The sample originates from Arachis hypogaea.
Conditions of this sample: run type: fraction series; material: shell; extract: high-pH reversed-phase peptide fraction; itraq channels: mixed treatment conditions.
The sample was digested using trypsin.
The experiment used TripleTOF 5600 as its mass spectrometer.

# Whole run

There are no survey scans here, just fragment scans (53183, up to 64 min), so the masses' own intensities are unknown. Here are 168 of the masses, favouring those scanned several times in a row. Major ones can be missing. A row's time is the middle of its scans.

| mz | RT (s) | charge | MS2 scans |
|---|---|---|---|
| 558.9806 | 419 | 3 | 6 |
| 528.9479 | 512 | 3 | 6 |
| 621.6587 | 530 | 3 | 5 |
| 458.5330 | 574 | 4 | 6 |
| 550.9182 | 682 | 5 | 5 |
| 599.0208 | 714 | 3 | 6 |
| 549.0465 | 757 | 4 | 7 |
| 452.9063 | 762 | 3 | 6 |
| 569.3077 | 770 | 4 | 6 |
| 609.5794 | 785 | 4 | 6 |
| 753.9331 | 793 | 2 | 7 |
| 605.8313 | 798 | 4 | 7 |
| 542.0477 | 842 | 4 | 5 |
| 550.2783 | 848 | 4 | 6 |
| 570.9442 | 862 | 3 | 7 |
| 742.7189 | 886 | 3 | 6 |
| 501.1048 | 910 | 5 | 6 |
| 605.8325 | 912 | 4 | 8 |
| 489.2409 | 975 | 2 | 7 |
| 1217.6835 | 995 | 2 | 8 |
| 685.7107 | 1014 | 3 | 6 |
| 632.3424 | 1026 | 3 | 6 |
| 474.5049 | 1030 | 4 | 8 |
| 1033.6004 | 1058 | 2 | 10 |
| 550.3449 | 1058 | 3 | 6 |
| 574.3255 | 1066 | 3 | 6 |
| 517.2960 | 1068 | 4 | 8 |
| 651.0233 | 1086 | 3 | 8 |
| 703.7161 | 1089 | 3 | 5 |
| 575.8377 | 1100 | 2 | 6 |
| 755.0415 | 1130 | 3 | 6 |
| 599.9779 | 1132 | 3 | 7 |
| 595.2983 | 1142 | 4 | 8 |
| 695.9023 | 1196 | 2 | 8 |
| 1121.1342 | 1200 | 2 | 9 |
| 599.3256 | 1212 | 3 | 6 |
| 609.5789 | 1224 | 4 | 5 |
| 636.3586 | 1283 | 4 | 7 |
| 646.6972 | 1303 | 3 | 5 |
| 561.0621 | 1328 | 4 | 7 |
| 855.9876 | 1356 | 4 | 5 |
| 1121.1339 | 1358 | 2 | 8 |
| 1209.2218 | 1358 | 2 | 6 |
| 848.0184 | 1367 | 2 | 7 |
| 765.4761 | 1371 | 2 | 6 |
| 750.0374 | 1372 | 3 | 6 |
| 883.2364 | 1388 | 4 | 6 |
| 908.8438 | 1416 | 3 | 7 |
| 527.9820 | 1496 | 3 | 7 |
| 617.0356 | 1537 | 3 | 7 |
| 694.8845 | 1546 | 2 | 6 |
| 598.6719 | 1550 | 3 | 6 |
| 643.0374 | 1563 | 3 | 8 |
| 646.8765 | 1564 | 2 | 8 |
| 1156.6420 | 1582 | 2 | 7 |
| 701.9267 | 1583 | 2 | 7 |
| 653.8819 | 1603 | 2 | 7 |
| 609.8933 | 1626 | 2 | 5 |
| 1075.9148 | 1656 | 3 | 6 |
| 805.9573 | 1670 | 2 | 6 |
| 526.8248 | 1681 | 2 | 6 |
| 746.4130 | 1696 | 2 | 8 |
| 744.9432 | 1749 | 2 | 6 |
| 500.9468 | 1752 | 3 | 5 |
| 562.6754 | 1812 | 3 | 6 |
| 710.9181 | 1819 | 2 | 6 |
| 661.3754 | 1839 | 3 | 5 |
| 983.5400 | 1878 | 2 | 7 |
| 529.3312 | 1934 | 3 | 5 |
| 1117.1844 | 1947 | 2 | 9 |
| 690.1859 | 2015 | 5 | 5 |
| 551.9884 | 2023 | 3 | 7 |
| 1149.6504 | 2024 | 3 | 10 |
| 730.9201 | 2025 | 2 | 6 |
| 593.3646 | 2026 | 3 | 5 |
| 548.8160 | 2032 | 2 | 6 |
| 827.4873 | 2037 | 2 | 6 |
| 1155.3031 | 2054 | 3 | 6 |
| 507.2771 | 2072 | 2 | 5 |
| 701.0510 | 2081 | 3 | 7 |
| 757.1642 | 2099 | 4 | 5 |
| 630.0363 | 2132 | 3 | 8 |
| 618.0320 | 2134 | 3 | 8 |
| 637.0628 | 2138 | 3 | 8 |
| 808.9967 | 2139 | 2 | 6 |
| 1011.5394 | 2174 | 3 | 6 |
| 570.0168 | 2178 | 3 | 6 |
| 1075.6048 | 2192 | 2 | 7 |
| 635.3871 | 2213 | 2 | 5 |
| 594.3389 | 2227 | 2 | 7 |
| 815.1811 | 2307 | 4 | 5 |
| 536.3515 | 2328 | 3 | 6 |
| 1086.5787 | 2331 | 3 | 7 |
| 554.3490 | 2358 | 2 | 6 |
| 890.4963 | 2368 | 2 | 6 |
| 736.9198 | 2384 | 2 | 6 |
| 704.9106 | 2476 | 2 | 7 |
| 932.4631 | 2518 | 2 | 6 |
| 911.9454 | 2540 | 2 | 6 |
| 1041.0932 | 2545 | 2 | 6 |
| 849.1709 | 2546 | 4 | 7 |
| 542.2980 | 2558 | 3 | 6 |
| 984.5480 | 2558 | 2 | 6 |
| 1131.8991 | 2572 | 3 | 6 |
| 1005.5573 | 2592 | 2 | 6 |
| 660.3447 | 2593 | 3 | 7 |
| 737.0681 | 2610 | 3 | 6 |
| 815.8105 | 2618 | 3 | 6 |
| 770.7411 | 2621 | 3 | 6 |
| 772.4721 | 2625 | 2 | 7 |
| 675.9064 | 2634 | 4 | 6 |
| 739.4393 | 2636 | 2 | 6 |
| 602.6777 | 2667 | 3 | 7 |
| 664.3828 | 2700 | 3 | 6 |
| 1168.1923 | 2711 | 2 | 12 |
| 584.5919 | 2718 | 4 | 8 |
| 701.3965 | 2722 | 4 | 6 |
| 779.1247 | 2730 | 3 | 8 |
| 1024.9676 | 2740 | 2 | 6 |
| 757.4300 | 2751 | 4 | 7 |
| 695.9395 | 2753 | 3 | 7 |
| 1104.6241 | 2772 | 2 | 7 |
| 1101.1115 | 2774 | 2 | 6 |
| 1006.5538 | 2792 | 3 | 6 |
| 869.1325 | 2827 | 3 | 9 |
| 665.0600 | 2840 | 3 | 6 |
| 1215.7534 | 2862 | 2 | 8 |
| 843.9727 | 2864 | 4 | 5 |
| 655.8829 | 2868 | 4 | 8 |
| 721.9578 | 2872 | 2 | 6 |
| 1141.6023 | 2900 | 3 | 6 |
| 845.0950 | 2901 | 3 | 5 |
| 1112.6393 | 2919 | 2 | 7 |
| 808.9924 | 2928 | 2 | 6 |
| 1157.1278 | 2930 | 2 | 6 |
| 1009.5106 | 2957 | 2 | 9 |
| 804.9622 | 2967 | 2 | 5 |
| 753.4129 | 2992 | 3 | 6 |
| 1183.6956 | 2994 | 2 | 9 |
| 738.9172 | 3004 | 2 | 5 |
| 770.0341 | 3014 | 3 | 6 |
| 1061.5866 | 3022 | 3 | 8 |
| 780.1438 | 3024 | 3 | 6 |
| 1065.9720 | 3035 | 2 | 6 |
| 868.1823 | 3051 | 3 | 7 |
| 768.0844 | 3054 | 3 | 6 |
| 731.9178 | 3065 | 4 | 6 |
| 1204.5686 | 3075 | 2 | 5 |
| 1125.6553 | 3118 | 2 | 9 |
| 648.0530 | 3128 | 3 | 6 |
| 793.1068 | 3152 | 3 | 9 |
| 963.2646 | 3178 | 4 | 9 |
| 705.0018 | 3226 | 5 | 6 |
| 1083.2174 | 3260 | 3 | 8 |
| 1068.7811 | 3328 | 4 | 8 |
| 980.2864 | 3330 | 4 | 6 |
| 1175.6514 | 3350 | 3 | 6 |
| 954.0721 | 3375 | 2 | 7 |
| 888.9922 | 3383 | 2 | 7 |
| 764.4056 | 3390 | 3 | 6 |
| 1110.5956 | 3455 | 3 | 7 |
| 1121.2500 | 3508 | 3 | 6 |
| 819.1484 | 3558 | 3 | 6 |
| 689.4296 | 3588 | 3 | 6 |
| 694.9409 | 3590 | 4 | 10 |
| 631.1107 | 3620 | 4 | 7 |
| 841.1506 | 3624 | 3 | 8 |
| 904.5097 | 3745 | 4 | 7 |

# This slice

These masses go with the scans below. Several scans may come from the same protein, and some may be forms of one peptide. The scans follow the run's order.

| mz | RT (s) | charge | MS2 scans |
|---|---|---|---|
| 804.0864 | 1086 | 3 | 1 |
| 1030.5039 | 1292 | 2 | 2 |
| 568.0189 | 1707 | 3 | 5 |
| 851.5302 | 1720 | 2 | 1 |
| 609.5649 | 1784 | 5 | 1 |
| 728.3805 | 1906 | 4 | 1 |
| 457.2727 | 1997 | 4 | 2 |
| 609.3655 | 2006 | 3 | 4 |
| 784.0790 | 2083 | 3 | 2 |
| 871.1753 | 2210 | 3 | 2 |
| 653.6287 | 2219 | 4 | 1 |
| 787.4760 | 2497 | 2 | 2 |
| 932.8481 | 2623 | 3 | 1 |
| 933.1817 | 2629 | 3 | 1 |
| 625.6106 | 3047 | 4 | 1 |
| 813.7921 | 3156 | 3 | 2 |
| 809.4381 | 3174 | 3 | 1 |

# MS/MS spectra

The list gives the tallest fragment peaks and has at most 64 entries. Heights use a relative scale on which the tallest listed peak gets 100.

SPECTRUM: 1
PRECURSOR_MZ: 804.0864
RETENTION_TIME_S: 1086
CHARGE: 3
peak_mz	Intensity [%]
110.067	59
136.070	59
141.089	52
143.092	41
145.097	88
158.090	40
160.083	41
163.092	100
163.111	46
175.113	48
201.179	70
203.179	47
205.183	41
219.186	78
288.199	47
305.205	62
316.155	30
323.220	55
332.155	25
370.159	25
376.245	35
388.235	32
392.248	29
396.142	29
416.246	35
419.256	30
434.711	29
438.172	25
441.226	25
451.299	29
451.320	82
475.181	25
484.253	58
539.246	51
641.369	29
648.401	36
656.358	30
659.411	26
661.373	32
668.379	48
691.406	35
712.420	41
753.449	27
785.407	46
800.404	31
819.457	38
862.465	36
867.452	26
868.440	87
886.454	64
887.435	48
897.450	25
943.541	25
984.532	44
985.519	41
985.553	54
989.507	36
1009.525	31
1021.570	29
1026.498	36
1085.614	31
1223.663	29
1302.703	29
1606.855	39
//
Top candidate: [iTRAQ8plex]-SYTETVVASAAENDGC[Carbamidomethyl]K[iTRAQ8plex]
Certainty: 99%
Also possible: n/a
Source protein: Type 3 metallothionein (MT3a, Q0Q0R0)
Assigned peaks:
451.320 → y1
668.379 → y3
897.450 → y5
1026.498 → y6
392.248 → b1
656.358 → b3
785.407 → b4
886.454 → b5
985.519 → b6
868.440 → b5-H2O

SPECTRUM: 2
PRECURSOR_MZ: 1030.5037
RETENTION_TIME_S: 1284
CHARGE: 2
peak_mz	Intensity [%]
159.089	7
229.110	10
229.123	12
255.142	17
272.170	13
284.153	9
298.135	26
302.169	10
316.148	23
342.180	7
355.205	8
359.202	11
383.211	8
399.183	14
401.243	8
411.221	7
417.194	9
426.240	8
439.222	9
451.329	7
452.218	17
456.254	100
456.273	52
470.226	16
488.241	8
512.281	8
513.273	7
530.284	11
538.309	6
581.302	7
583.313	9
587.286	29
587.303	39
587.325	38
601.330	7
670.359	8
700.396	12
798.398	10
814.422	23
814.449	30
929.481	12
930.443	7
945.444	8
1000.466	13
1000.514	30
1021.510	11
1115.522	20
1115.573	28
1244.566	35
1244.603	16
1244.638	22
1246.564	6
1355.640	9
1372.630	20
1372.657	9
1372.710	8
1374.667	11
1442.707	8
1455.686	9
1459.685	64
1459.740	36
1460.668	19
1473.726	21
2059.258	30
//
Top candidate: LDSLTASQEDADNIMPSPR
Certainty: 99%
Also possible: n/a
Source protein: Peroxidase (Ahy_A10g047994, A0A445B449)
Assigned peaks:
272.170 → y2
359.202 → y3
456.254 → y4
587.303 → y5
814.422 → y7
1115.522 → y10
1244.566 → y11
1372.630 → y12
316.148 → b3
530.284 → b5
601.330 → b6
945.444 → b9
1246.564 → b12
255.142 → y2-NH3
342.180 → y3-NH3
439.222 → y4-NH3
298.135 → b3-H2O
411.221 → b4-H2O
512.281 → b5-H2O
583.313 → b6-H2O
798.398 → b8-H2O
1455.686 → b14-H2O

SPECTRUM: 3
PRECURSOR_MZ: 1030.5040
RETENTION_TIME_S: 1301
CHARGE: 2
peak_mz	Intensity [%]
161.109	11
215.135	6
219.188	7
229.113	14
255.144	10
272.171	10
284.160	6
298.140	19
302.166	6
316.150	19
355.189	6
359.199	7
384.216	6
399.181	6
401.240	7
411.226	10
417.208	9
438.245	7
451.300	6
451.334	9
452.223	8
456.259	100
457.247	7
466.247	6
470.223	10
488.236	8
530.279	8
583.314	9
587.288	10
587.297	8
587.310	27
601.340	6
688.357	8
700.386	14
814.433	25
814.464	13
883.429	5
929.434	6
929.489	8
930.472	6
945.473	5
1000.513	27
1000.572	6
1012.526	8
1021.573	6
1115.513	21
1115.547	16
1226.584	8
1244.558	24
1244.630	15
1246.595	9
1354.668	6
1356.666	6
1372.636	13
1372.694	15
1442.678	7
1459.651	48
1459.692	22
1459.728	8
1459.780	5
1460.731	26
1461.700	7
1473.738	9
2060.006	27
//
The same precursor as scan 2 and at about the same time. Recurring here: that scan's y2, y3, y4, y5, y7, y10, y11 and y12.
Top candidate: LDSLTASQEDADNIMPSPR
Certainty: 99%
Also possible: n/a
Source protein: Peroxidase (Ahy_A10g047994, A0A445B449)
Assigned peaks:
272.171 → y2
359.199 → y3
456.259 → y4
587.297 → y5
700.386 → y6
814.433 → y7
929.434 → y8
1115.513 → y10
1244.558 → y11
1372.636 → y12
1459.651 → y13
316.150 → b3
530.279 → b5
688.357 → b7
255.144 → y2-NH3
438.245 → y4-H2O
298.140 → b3-H2O
411.226 → b4-H2O
583.314 → b6-H2O

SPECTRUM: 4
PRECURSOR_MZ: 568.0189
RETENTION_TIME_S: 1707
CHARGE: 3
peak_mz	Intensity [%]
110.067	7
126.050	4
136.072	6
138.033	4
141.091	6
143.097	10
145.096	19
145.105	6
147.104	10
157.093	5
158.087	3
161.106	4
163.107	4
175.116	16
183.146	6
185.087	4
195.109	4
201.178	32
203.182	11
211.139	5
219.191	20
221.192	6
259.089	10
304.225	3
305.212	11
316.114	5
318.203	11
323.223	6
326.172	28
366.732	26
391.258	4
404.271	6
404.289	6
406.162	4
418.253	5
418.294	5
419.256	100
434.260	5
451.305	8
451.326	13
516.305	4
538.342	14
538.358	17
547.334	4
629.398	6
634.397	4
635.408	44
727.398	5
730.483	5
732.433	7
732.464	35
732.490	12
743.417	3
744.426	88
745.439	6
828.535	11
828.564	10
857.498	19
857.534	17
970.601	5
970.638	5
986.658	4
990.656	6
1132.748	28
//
Top candidate: [iTRAQ8plex]-NPLDLLPPSK[iTRAQ8plex]
Certainty: 99%
Also possible: n/a
Source protein: Elongation factor 1-gamma (Ahy_B02g058118, A0A445ADV8)
Assigned peaks:
451.326 → y1
538.358 → y2
635.408 → y3
318.203 → y3++
732.464 → y4
366.732 → y4++
419.256 → b1
516.305 → b2
629.398 → b3
744.426 → b4
857.498 → b5
970.601 → b6
828.535 → y5-NH3
727.398 → b4-NH3
391.258 → a1
326.172 → internal PLD

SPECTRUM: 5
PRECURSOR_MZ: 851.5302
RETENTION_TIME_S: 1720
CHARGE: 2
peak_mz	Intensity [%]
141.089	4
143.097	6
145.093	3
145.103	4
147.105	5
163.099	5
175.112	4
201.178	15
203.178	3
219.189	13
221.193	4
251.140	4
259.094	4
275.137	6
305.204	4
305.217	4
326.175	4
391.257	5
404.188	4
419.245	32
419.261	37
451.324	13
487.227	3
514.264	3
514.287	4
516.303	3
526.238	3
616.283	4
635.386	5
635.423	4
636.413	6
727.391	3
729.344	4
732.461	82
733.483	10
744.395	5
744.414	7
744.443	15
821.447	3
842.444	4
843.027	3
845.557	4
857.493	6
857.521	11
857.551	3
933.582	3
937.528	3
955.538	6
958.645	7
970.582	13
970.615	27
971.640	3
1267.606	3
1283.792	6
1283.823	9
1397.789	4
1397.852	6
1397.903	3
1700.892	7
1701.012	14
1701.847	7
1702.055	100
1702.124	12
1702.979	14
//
Same neutral mass as scan 4, in a different charge state and at about the same time. The peaks in common include scan 4's b1, b2, b4, b5, b6, y1 and y4.
Top candidate: [iTRAQ8plex]-NPLDLLPPSK[iTRAQ8plex]
Certainty: 98%
Also possible: n/a
Source protein: Elongation factor 1-gamma (Ahy_B02g058118, A0A445ADV8)
Assigned peaks:
451.324 → y1
732.461 → y4
1283.792 → y9
419.261 → b1
516.303 → b2
744.414 → b4
857.493 → b5
970.582 → b6
727.391 → b4-NH3
391.257 → a1

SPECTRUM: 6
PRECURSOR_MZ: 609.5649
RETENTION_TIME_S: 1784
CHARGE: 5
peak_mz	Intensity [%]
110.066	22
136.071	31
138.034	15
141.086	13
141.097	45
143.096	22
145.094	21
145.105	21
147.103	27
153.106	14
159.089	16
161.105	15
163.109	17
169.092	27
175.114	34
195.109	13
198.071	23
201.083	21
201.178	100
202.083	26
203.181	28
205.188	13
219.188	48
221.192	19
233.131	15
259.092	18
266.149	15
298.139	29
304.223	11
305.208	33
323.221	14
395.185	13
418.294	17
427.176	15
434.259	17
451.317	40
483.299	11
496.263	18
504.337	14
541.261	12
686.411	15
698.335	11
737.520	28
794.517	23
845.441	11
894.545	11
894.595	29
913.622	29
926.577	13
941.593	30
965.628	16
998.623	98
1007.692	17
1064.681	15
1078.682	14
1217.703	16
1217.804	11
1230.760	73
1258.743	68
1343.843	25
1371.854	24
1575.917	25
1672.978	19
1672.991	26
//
Top candidate: [iTRAQ8plex]-K[iTRAQ8plex]GFGPYLPPAEEAAISSLK[iTRAQ8plex]R
Certainty: 90%
Also possible: n/a
Source protein: Elongation factor 1-gamma (Ahy_B02g058118, A0A445ADV8)
Assigned peaks:
504.337 → y6++
1078.682 → y7
1575.917 → y12
1672.978 → y13
737.520 → b1
941.593 → b3
998.623 → b4
1258.743 → b6
686.411 → b7++
913.622 → a3
266.149 → internal PPA
298.139 → internal PAE

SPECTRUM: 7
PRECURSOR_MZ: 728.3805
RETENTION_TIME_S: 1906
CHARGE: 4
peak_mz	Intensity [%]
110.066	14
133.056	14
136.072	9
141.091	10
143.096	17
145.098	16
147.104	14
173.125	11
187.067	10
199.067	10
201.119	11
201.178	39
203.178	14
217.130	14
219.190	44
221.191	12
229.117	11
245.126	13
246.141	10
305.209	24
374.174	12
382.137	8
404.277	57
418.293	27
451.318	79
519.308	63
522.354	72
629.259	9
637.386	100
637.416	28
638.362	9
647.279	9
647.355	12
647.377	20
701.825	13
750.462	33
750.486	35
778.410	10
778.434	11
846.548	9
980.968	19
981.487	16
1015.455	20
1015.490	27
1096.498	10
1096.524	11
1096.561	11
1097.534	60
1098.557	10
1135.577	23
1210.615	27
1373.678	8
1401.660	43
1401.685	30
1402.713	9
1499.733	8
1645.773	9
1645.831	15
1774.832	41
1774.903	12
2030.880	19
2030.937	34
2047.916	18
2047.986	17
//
Top candidate: [iTRAQ8plex]-VN[Deamidated]QMIEDHEPFEGESLLDAK[iTRAQ8plex]
Certainty: 99%
Also possible: n/a
Source protein: Elongation factor 1-gamma (Ahy_B02g058118, A0A445ADV8)
Assigned peaks:
451.318 → y1
522.354 → y2
637.386 → y3
750.462 → y4
404.277 → b1
519.308 → b2
647.377 → b3
778.410 → b4
1135.577 → b7
1401.660 → b9
1645.773 → b11
1774.832 → b12
980.968 → b14++
2047.916 → b15
2030.880 → b15-NH3
1015.455 → b15-H2O++
229.117 → internal LD
374.174 → internal MIE
382.137 → internal EDH

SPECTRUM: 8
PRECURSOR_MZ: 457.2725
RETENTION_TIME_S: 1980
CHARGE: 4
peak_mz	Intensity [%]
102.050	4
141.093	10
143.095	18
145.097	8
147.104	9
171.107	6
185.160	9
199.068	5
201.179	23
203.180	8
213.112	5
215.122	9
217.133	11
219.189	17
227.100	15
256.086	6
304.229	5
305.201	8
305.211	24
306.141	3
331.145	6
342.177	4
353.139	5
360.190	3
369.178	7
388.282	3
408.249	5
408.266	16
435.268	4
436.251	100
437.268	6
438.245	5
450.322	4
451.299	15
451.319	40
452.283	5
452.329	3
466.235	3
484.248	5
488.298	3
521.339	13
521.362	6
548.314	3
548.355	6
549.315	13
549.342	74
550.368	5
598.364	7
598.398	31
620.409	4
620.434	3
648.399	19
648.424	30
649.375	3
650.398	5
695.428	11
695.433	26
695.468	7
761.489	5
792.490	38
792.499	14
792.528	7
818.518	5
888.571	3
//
Top candidate: [iTRAQ8plex]-MLVIGSEPPFK[iTRAQ8plex]
Certainty: 99%
Also possible: n/a
Source protein: Elongation factor 1-gamma (Ahy_B02g058118, A0A445ADV8)
Assigned peaks:
451.319 → y1
598.398 → y2
695.433 → y3
792.490 → y4
436.251 → b1
549.342 → b2
648.399 → b3
761.489 → b4
818.518 → b5
408.266 → a1
521.339 → a2
620.409 → a3
305.211 → intact tag

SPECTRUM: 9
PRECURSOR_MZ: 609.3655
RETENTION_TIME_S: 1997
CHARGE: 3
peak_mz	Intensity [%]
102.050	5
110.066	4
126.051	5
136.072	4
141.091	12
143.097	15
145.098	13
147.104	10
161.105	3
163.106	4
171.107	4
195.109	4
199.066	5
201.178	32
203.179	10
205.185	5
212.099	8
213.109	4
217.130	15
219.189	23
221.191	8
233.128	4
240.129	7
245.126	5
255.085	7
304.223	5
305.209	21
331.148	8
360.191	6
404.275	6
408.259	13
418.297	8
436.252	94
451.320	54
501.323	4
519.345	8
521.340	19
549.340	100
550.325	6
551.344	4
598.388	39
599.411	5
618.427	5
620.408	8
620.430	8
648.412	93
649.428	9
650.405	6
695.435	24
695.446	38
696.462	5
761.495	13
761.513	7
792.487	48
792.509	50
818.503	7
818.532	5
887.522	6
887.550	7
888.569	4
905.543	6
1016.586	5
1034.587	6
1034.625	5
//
Same neutral mass as scan 8, at another charge and at about the same time. Shared peaks include that scan's b2, b3, b4, b5, y1, y2, y3 and y4.
Top candidate: [iTRAQ8plex]-MLVIGSEPPFK[iTRAQ8plex]
Certainty: 99%
Also possible: n/a
Source protein: Elongation factor 1-gamma (Ahy_B02g058118, A0A445ADV8)
Assigned peaks:
451.320 → y1
598.388 → y2
695.435 → y3
792.487 → y4
436.252 → b1
549.340 → b2
648.412 → b3
761.495 → b4
818.503 → b5
905.543 → b6
1034.587 → b7
887.522 → b6-H2O
1016.586 → b7-H2O
408.259 → a1
521.340 → a2
620.408 → a3

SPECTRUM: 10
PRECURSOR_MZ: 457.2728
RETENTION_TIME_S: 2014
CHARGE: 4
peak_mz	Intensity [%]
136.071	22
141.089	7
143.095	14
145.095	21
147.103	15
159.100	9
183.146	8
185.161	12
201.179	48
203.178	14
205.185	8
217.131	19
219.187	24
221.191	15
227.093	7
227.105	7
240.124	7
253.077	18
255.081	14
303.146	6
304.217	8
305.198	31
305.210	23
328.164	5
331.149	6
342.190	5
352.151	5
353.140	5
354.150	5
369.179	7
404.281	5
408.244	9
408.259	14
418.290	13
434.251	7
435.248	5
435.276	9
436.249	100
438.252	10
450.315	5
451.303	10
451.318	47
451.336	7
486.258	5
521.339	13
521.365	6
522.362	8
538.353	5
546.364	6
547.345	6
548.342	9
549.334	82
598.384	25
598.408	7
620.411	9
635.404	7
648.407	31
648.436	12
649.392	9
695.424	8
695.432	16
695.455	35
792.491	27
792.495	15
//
The same precursor as scan 8. Recurring here: scan 8's b1, b2, b3, y1, y2, y3 and y4.
Top candidate: [iTRAQ8plex]-MLVIGSEPPFK[iTRAQ8plex]
Certainty: 99%
Also possible: n/a
Source protein: Elongation factor 1-gamma (Ahy_B02g058118, A0A445ADV8)
Assigned peaks:
451.318 → y1
598.384 → y2
695.432 → y3
792.491 → y4
436.249 → b1
549.334 → b2
648.407 → b3
408.259 → a1
521.339 → a2
620.411 → a3
305.210 → intact tag

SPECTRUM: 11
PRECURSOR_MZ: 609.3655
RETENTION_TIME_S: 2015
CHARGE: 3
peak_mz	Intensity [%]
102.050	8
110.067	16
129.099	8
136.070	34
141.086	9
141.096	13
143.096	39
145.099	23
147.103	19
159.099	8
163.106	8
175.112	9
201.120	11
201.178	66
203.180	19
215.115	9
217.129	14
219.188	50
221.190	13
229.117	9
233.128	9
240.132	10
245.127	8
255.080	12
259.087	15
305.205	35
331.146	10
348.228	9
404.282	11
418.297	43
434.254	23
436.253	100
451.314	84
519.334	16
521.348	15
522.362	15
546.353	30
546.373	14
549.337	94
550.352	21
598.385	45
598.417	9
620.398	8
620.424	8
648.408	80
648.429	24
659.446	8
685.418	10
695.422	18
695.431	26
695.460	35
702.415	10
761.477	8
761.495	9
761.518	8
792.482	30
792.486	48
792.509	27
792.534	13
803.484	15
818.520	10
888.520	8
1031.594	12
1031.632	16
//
The same precursor as scan 9 and at about the same time. Shared peaks include scan 9's b2, b3, b4, b5, y1, y2, y3 and y4.
Top candidate: [iTRAQ8plex]-MLVIGSEPPFK[iTRAQ8plex]
Certainty: 99%
Also possible: n/a
Source protein: Elongation factor 1-gamma (Ahy_B02g058118, A0A445ADV8)
Assigned peaks:
451.314 → y1
598.385 → y2
695.431 → y3
348.228 → y3++
792.486 → y4
436.253 → b1
549.337 → b2
648.408 → b3
761.495 → b4
818.520 → b5
521.348 → a2

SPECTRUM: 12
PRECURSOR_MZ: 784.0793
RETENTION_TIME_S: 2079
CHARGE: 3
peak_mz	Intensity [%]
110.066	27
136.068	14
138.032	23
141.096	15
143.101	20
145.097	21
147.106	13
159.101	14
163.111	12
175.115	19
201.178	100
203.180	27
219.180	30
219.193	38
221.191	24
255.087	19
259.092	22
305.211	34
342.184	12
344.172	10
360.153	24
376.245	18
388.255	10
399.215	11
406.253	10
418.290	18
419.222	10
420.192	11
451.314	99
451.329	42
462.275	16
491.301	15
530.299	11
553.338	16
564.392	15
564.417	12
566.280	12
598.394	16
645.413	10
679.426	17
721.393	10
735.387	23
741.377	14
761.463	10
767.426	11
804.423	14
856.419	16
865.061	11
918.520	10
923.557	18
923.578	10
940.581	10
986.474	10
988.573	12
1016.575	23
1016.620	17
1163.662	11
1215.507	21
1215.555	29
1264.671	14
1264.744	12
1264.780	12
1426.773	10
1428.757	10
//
Top candidate: [iTRAQ8plex]-ASYDDEN[Deamidated]DLVPFDLK[iTRAQ8plex]
Certainty: 40%
Also possible: [iTRAQ8plex]-ASYDDENDLVPFDLK[iTRAQ8plex] at M+1 35%
The extra dalton could be deamidation or an isotope peak.
Source protein: NADP-dependent oxidoreductase domain-containing protein (Ahy_B07g088907, A0A444YFV7), if the peptide is right
Assigned peaks, assuming the first:
451.314 → y1
564.392 → y2
679.426 → y3
923.557 → y5
462.275 → y5++
376.245 → b1
741.377 → b4
1215.507 → b8
305.211 → intact tag

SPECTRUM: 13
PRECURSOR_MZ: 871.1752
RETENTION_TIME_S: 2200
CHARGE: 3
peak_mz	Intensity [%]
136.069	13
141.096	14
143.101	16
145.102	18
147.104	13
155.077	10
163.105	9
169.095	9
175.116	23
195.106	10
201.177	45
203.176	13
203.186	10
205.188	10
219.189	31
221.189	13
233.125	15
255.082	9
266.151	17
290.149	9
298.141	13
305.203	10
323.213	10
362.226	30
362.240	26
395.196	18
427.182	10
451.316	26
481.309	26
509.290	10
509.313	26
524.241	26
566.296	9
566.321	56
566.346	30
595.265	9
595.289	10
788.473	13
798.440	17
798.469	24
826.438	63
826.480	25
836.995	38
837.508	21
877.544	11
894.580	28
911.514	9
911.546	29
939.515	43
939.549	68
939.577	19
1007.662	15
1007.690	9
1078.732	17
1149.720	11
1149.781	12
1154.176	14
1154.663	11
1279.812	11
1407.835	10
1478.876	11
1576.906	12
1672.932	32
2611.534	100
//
Top candidate: [iTRAQ8plex]-GFGPYLPPAEEAAISSLK[iTRAQ8plex]R
Certainty: 99%
Also possible: n/a
Source protein: Elongation factor 1-gamma (Ahy_B02g058118, A0A445ADV8)
Assigned peaks:
175.116 → y1
894.580 → y5
1007.662 → y6
1149.720 → y8
1407.835 → y10
1478.876 → y11
1672.932 → y13
836.995 → y13++
362.240 → b1
566.321 → b3
826.438 → b5
939.515 → b6
877.544 → y5-NH3
481.309 → a2
266.151 → internal PPA
298.141 → internal PAE
395.196 → internal PPAE
427.182 → internal PAEE
524.241 → internal PPAEE

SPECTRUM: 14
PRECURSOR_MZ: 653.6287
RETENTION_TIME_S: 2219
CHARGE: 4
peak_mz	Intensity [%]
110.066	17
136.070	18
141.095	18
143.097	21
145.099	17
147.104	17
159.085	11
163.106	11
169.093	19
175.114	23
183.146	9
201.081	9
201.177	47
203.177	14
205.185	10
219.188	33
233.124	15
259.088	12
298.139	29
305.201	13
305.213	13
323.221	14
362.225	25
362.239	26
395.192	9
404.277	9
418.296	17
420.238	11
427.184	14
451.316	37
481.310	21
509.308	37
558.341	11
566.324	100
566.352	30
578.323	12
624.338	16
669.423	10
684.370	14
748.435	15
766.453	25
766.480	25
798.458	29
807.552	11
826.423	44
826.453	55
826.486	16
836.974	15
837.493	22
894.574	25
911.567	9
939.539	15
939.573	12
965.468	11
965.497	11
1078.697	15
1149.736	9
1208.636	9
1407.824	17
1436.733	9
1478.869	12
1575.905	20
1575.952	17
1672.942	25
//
The same neutral mass as scan 13, in a different charge state and at about the same time. The peaks in common include that scan's b1, b3, b5, y5, y8, y10, y11 and y13.
Top candidate: [iTRAQ8plex]-GFGPYLPPAEEAAISSLK[iTRAQ8plex]R
Certainty: 99%
Also possible: n/a
Source protein: Elongation factor 1-gamma (Ahy_B02g058118, A0A445ADV8)
Assigned peaks:
807.552 → y4
404.277 → y4++
894.574 → y5
1078.697 → y7
1149.736 → y8
1407.824 → y10
1478.869 → y11
1575.905 → y12
1672.942 → y13
836.974 → y13++
362.239 → b1
509.308 → b2
566.324 → b3
826.453 → b5
939.539 → b6
566.352 → y8-H2O++
481.310 → a2
798.458 → a5
427.184 → internal PAEE
305.213 → intact tag

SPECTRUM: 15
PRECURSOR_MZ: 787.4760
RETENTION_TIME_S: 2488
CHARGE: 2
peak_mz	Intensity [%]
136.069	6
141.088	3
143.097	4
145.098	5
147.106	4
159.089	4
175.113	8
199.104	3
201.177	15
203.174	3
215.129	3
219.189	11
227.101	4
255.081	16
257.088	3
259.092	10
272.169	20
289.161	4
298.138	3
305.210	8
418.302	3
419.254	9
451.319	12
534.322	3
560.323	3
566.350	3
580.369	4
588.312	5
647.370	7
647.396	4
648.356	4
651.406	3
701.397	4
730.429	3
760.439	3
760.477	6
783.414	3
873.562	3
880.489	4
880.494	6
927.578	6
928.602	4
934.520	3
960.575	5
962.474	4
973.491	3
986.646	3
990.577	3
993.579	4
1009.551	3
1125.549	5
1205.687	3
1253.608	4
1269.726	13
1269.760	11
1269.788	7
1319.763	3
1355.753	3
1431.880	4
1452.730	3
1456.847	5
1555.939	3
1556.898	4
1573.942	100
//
Top candidate: [iTRAQ8plex]-NLDLLLGLENR
Certainty: 90%
Also possible: n/a
Source protein: CobQ/CobB/MinD/ParA nucleotide binding domain-containing protein (Ahy_A05g021916, A0A445CYT4)
Assigned peaks:
289.161 → y2
588.312 → y5
701.397 → y6
927.578 → y8
419.254 → b1
647.370 → b3
760.439 → b4

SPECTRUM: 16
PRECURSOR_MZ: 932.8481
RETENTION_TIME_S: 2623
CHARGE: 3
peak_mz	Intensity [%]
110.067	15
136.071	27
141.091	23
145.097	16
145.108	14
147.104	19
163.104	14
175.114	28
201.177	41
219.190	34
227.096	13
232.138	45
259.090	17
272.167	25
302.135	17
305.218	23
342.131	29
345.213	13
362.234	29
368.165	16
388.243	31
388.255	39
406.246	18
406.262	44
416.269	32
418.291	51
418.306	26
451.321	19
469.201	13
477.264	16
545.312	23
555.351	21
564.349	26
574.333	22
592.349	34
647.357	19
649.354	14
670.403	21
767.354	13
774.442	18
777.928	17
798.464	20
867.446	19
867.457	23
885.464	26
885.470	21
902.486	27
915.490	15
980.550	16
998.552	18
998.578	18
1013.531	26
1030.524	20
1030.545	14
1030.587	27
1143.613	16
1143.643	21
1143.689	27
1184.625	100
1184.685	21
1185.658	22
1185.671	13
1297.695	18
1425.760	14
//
Top candidate: [iTRAQ8plex]-IHDQSLADLQEVLQQQTEAIGR
Certainty: 99%
Also possible: n/a
Source protein: Nucleoporin Nup54 alpha-helical domain-containing protein (Ahy_A03g010176, A0A445DLE3)
Assigned peaks:
232.138 → y2
416.269 → y4
545.312 → y5
902.486 → y8
1030.524 → y9
1143.613 → y10
418.291 → b1
555.351 → b2
885.470 → b5
998.552 → b6
1184.625 → b8
1297.695 → b9
649.354 → b9++
1425.760 → b10
867.457 → b5-H2O
980.550 → b6-H2O
302.135 → internal TEA

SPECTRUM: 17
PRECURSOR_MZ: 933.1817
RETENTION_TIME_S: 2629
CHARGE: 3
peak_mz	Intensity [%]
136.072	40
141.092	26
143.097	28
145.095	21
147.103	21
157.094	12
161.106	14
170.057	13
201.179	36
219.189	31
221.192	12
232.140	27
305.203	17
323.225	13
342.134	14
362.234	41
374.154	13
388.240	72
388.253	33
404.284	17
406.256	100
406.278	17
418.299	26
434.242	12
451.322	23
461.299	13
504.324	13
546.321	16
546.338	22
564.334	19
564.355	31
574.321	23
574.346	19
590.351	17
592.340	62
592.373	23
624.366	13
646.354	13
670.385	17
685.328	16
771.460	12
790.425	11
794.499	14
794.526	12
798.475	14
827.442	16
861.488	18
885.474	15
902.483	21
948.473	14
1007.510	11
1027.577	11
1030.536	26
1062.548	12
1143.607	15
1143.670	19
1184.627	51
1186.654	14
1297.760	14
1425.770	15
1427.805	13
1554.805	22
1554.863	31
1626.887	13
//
Top candidate: [iTRAQ8plex]-IHDQSLADLQEVLQQQTEAIGR at M+1
Certainty: 99%
Also possible: n/a
Source protein: Nucleoporin Nup54 alpha-helical domain-containing protein (Ahy_A03g010176, A0A445DLE3)
Assigned peaks:
232.140 → y2
646.354 → y6
902.483 → y8
1030.536 → y9
1143.607 → y10
418.299 → b1
670.385 → b3
885.474 → b5
1184.627 → b8
1425.770 → b10
1554.805 → b11
827.442 → b12++
434.242 → b5-H2O++

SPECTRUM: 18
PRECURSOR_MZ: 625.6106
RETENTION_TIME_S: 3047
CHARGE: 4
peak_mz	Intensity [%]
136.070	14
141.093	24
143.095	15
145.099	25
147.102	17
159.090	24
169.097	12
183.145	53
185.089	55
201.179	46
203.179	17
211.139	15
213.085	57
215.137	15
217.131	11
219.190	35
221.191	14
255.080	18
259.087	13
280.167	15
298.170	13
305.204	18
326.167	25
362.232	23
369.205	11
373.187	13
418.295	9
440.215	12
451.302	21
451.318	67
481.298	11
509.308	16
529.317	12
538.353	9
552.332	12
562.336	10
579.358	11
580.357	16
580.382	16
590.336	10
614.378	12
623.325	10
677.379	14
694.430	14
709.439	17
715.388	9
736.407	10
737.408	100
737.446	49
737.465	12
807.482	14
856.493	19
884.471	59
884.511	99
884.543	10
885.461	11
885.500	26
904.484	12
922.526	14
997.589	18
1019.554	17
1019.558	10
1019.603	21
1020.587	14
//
Top candidate: [iTRAQ8plex]-GFDLFITTAPIPDLNEK[iTRAQ8plex]
Certainty: 99%
Also possible: n/a
Source protein: PPIase cyclophilin-type domain-containing protein (Ahy_B09g098852, A0A444XSF3)
Assigned peaks:
451.318 → y1
580.357 → y2
807.482 → y4
922.526 → y5
1019.558 → y6
362.232 → b1
509.308 → b2
737.408 → b4
884.471 → b5
562.336 → y2-H2O
677.379 → y3-NH3
904.484 → y5-H2O
481.298 → a2
326.167 → internal IPD
440.215 → internal PDLN

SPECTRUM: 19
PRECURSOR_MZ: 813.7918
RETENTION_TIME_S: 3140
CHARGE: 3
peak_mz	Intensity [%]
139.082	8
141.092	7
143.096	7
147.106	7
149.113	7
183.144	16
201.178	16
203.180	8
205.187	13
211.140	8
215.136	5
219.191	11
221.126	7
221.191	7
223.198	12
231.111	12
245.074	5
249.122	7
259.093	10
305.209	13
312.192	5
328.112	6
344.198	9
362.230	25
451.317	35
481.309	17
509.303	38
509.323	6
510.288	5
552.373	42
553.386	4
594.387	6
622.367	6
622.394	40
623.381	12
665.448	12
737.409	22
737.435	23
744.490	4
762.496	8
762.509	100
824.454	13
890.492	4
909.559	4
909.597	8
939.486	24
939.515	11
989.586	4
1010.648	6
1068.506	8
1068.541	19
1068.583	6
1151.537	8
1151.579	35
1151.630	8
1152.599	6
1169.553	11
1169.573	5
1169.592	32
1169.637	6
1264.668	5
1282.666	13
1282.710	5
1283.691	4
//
Top candidate: [iTRAQ8plex]-GFLN[Deamidated]SDETLFTFPLTK[iTRAQ8plex]
Certainty: 98%
Also possible: n/a
Source protein: Peroxidase (Ahy_A10g047994, A0A445B449)
Assigned peaks:
451.317 → y1
552.373 → y2
665.448 → y3
762.509 → y4
909.559 → y5
362.230 → b1
509.303 → b2
622.394 → b3
737.409 → b4
824.454 → b5
939.486 → b6
1068.506 → b7
1169.553 → b8
1282.666 → b9
744.490 → y4-H2O
1151.537 → b8-H2O
481.309 → a2
594.387 → a3
221.126 → internal FT-CO
231.111 → internal FT-H2O
245.074 → internal DE
249.122 → internal FT
312.192 → internal PLT

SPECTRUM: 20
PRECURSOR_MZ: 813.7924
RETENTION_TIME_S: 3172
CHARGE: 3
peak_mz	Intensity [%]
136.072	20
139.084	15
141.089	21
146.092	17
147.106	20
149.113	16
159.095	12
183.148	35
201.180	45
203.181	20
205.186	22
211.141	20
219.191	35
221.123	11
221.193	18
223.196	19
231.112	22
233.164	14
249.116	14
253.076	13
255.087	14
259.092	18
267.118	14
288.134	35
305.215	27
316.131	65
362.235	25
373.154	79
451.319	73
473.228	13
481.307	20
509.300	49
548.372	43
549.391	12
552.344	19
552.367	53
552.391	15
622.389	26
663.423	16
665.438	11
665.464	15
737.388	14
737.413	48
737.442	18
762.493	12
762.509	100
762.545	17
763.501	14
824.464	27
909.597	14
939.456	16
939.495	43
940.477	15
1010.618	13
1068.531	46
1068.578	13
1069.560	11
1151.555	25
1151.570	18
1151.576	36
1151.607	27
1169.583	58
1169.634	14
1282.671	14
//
The same precursor as scan 19. The peaks in common include scan 19's b2, b3, b4, b9, y1, y2, y3 and y4.
Top candidate: [iTRAQ8plex]-GFLN[Deamidated]SDETLFTFPLTK[iTRAQ8plex]
Certainty: 99%
Also possible: n/a
Source protein: Peroxidase (Ahy_A10g047994, A0A445B449)
Assigned peaks:
451.319 → y1
552.367 → y2
665.438 → y3
762.509 → y4
1010.618 → y6
362.235 → b1
509.300 → b2
622.389 → b3
737.413 → b4
939.456 → b6
1068.531 → b7
1169.583 → b8
1282.671 → b9
1151.555 → b8-H2O
481.307 → a2
305.215 → intact tag

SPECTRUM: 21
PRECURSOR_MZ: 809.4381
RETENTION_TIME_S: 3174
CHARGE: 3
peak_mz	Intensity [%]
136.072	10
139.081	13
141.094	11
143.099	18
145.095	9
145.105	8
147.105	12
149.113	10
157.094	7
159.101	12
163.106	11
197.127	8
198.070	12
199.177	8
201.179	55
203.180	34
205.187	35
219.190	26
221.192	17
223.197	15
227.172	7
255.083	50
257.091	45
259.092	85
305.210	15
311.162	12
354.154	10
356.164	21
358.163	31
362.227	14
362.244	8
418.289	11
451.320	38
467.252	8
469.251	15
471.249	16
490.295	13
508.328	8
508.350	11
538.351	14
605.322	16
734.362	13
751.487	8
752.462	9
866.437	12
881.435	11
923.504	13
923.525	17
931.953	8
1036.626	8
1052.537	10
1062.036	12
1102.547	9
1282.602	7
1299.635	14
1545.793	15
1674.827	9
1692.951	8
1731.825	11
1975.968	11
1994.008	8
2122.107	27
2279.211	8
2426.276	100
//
Top candidate: [iTRAQ8plex]-GQDEFFRDFVEGMLK[iTRAQ8plex]
Certainty: 99%
Also possible: n/a
Source protein: Peroxidase (Ahy_A10g047994, A0A445B449)
Assigned peaks:
451.320 → y1
752.462 → y4
362.227 → b1
490.295 → b2
605.322 → b3
734.362 → b4
881.435 → b5
1299.635 → b8
1545.793 → b10
1674.827 → b11
1731.825 → b12
931.953 → b13++
1975.968 → b14
1282.602 → b8-NH3
2426.276 → parent

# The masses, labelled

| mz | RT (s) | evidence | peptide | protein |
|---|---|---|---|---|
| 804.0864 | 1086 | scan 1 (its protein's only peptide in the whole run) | [iTRAQ8plex]-SYTETVVASAAENDGC[Carbamidomethyl]K[iTRAQ8plex] | MT3a (rests on one peptide) |
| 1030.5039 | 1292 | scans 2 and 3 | LDSLTASQEDADNIMPSPR | Peroxidase (A0A445B449) |
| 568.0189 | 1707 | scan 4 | [iTRAQ8plex]-NPLDLLPPSK[iTRAQ8plex] | Elongation factor 1-gamma (A0A445ADV8) |
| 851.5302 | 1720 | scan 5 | [iTRAQ8plex]-NPLDLLPPSK[iTRAQ8plex] | Elongation factor 1-gamma (A0A445ADV8) |
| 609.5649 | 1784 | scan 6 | [iTRAQ8plex]-K[iTRAQ8plex]GFGPYLPPAEEAAISSLK[iTRAQ8plex]R | Elongation factor 1-gamma (A0A445ADV8) |
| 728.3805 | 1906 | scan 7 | [iTRAQ8plex]-VN[Deamidated]QMIEDHEPFEGESLLDAK[iTRAQ8plex] | Elongation factor 1-gamma (A0A445ADV8) |
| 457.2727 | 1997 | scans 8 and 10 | [iTRAQ8plex]-MLVIGSEPPFK[iTRAQ8plex] | Elongation factor 1-gamma (A0A445ADV8) |
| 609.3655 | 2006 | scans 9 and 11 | [iTRAQ8plex]-MLVIGSEPPFK[iTRAQ8plex] | Elongation factor 1-gamma (A0A445ADV8) |
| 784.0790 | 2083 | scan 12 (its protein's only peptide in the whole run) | [iTRAQ8plex]-ASYDDEN[Deamidated]DLVPFDLK[iTRAQ8plex] (only a guess) | NADP-dependent oxidoreductase domain-containing protein (A0A444YFV7), if the peptide is right (rests on one peptide) |
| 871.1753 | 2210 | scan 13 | [iTRAQ8plex]-GFGPYLPPAEEAAISSLK[iTRAQ8plex]R | Elongation factor 1-gamma (A0A445ADV8) |
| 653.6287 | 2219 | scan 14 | [iTRAQ8plex]-GFGPYLPPAEEAAISSLK[iTRAQ8plex]R | Elongation factor 1-gamma (A0A445ADV8) |
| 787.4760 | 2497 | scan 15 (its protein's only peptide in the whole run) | [iTRAQ8plex]-NLDLLLGLENR | CobQ/CobB/MinD/ParA nucleotide binding domain-containing protein (A0A445CYT4) (rests on one peptide) |
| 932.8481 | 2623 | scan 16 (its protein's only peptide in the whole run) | [iTRAQ8plex]-IHDQSLADLQEVLQQQTEAIGR | Nucleoporin Nup54 alpha-helical domain-containing protein (A0A445DLE3) (rests on one peptide) |
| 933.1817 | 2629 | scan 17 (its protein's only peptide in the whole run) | [iTRAQ8plex]-IHDQSLADLQEVLQQQTEAIGR at M+1 | Nucleoporin Nup54 alpha-helical domain-containing protein (A0A445DLE3) (rests on one peptide) |
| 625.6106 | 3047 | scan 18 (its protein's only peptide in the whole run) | [iTRAQ8plex]-GFDLFITTAPIPDLNEK[iTRAQ8plex] | PPIase cyclophilin-type domain-containing protein (A0A444XSF3) (rests on one peptide) |
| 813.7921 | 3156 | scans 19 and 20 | [iTRAQ8plex]-GFLN[Deamidated]SDETLFTFPLTK[iTRAQ8plex] | Peroxidase (A0A445B449) |
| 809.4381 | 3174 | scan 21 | [iTRAQ8plex]-GQDEFFRDFVEGMLK[iTRAQ8plex] | Peroxidase (A0A445B449) |

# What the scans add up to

- Scans 2, 3, 19, 20 and 21: 3 peptides of Peroxidase (Ahy_A10g047994, A0A445B449). These scans cover residues 149-167, 265-280 and 289-303 of its 344 residues.
- Scans 4, 5, 6, 7, 8, 9, 10, 11, 13 and 14: 5 peptides of Elongation factor 1-gamma (Ahy_B02g058118, A0A445ADV8). These scans cover residues 82-101, 231-240, 315-325 and 367-386 of its 389 residues.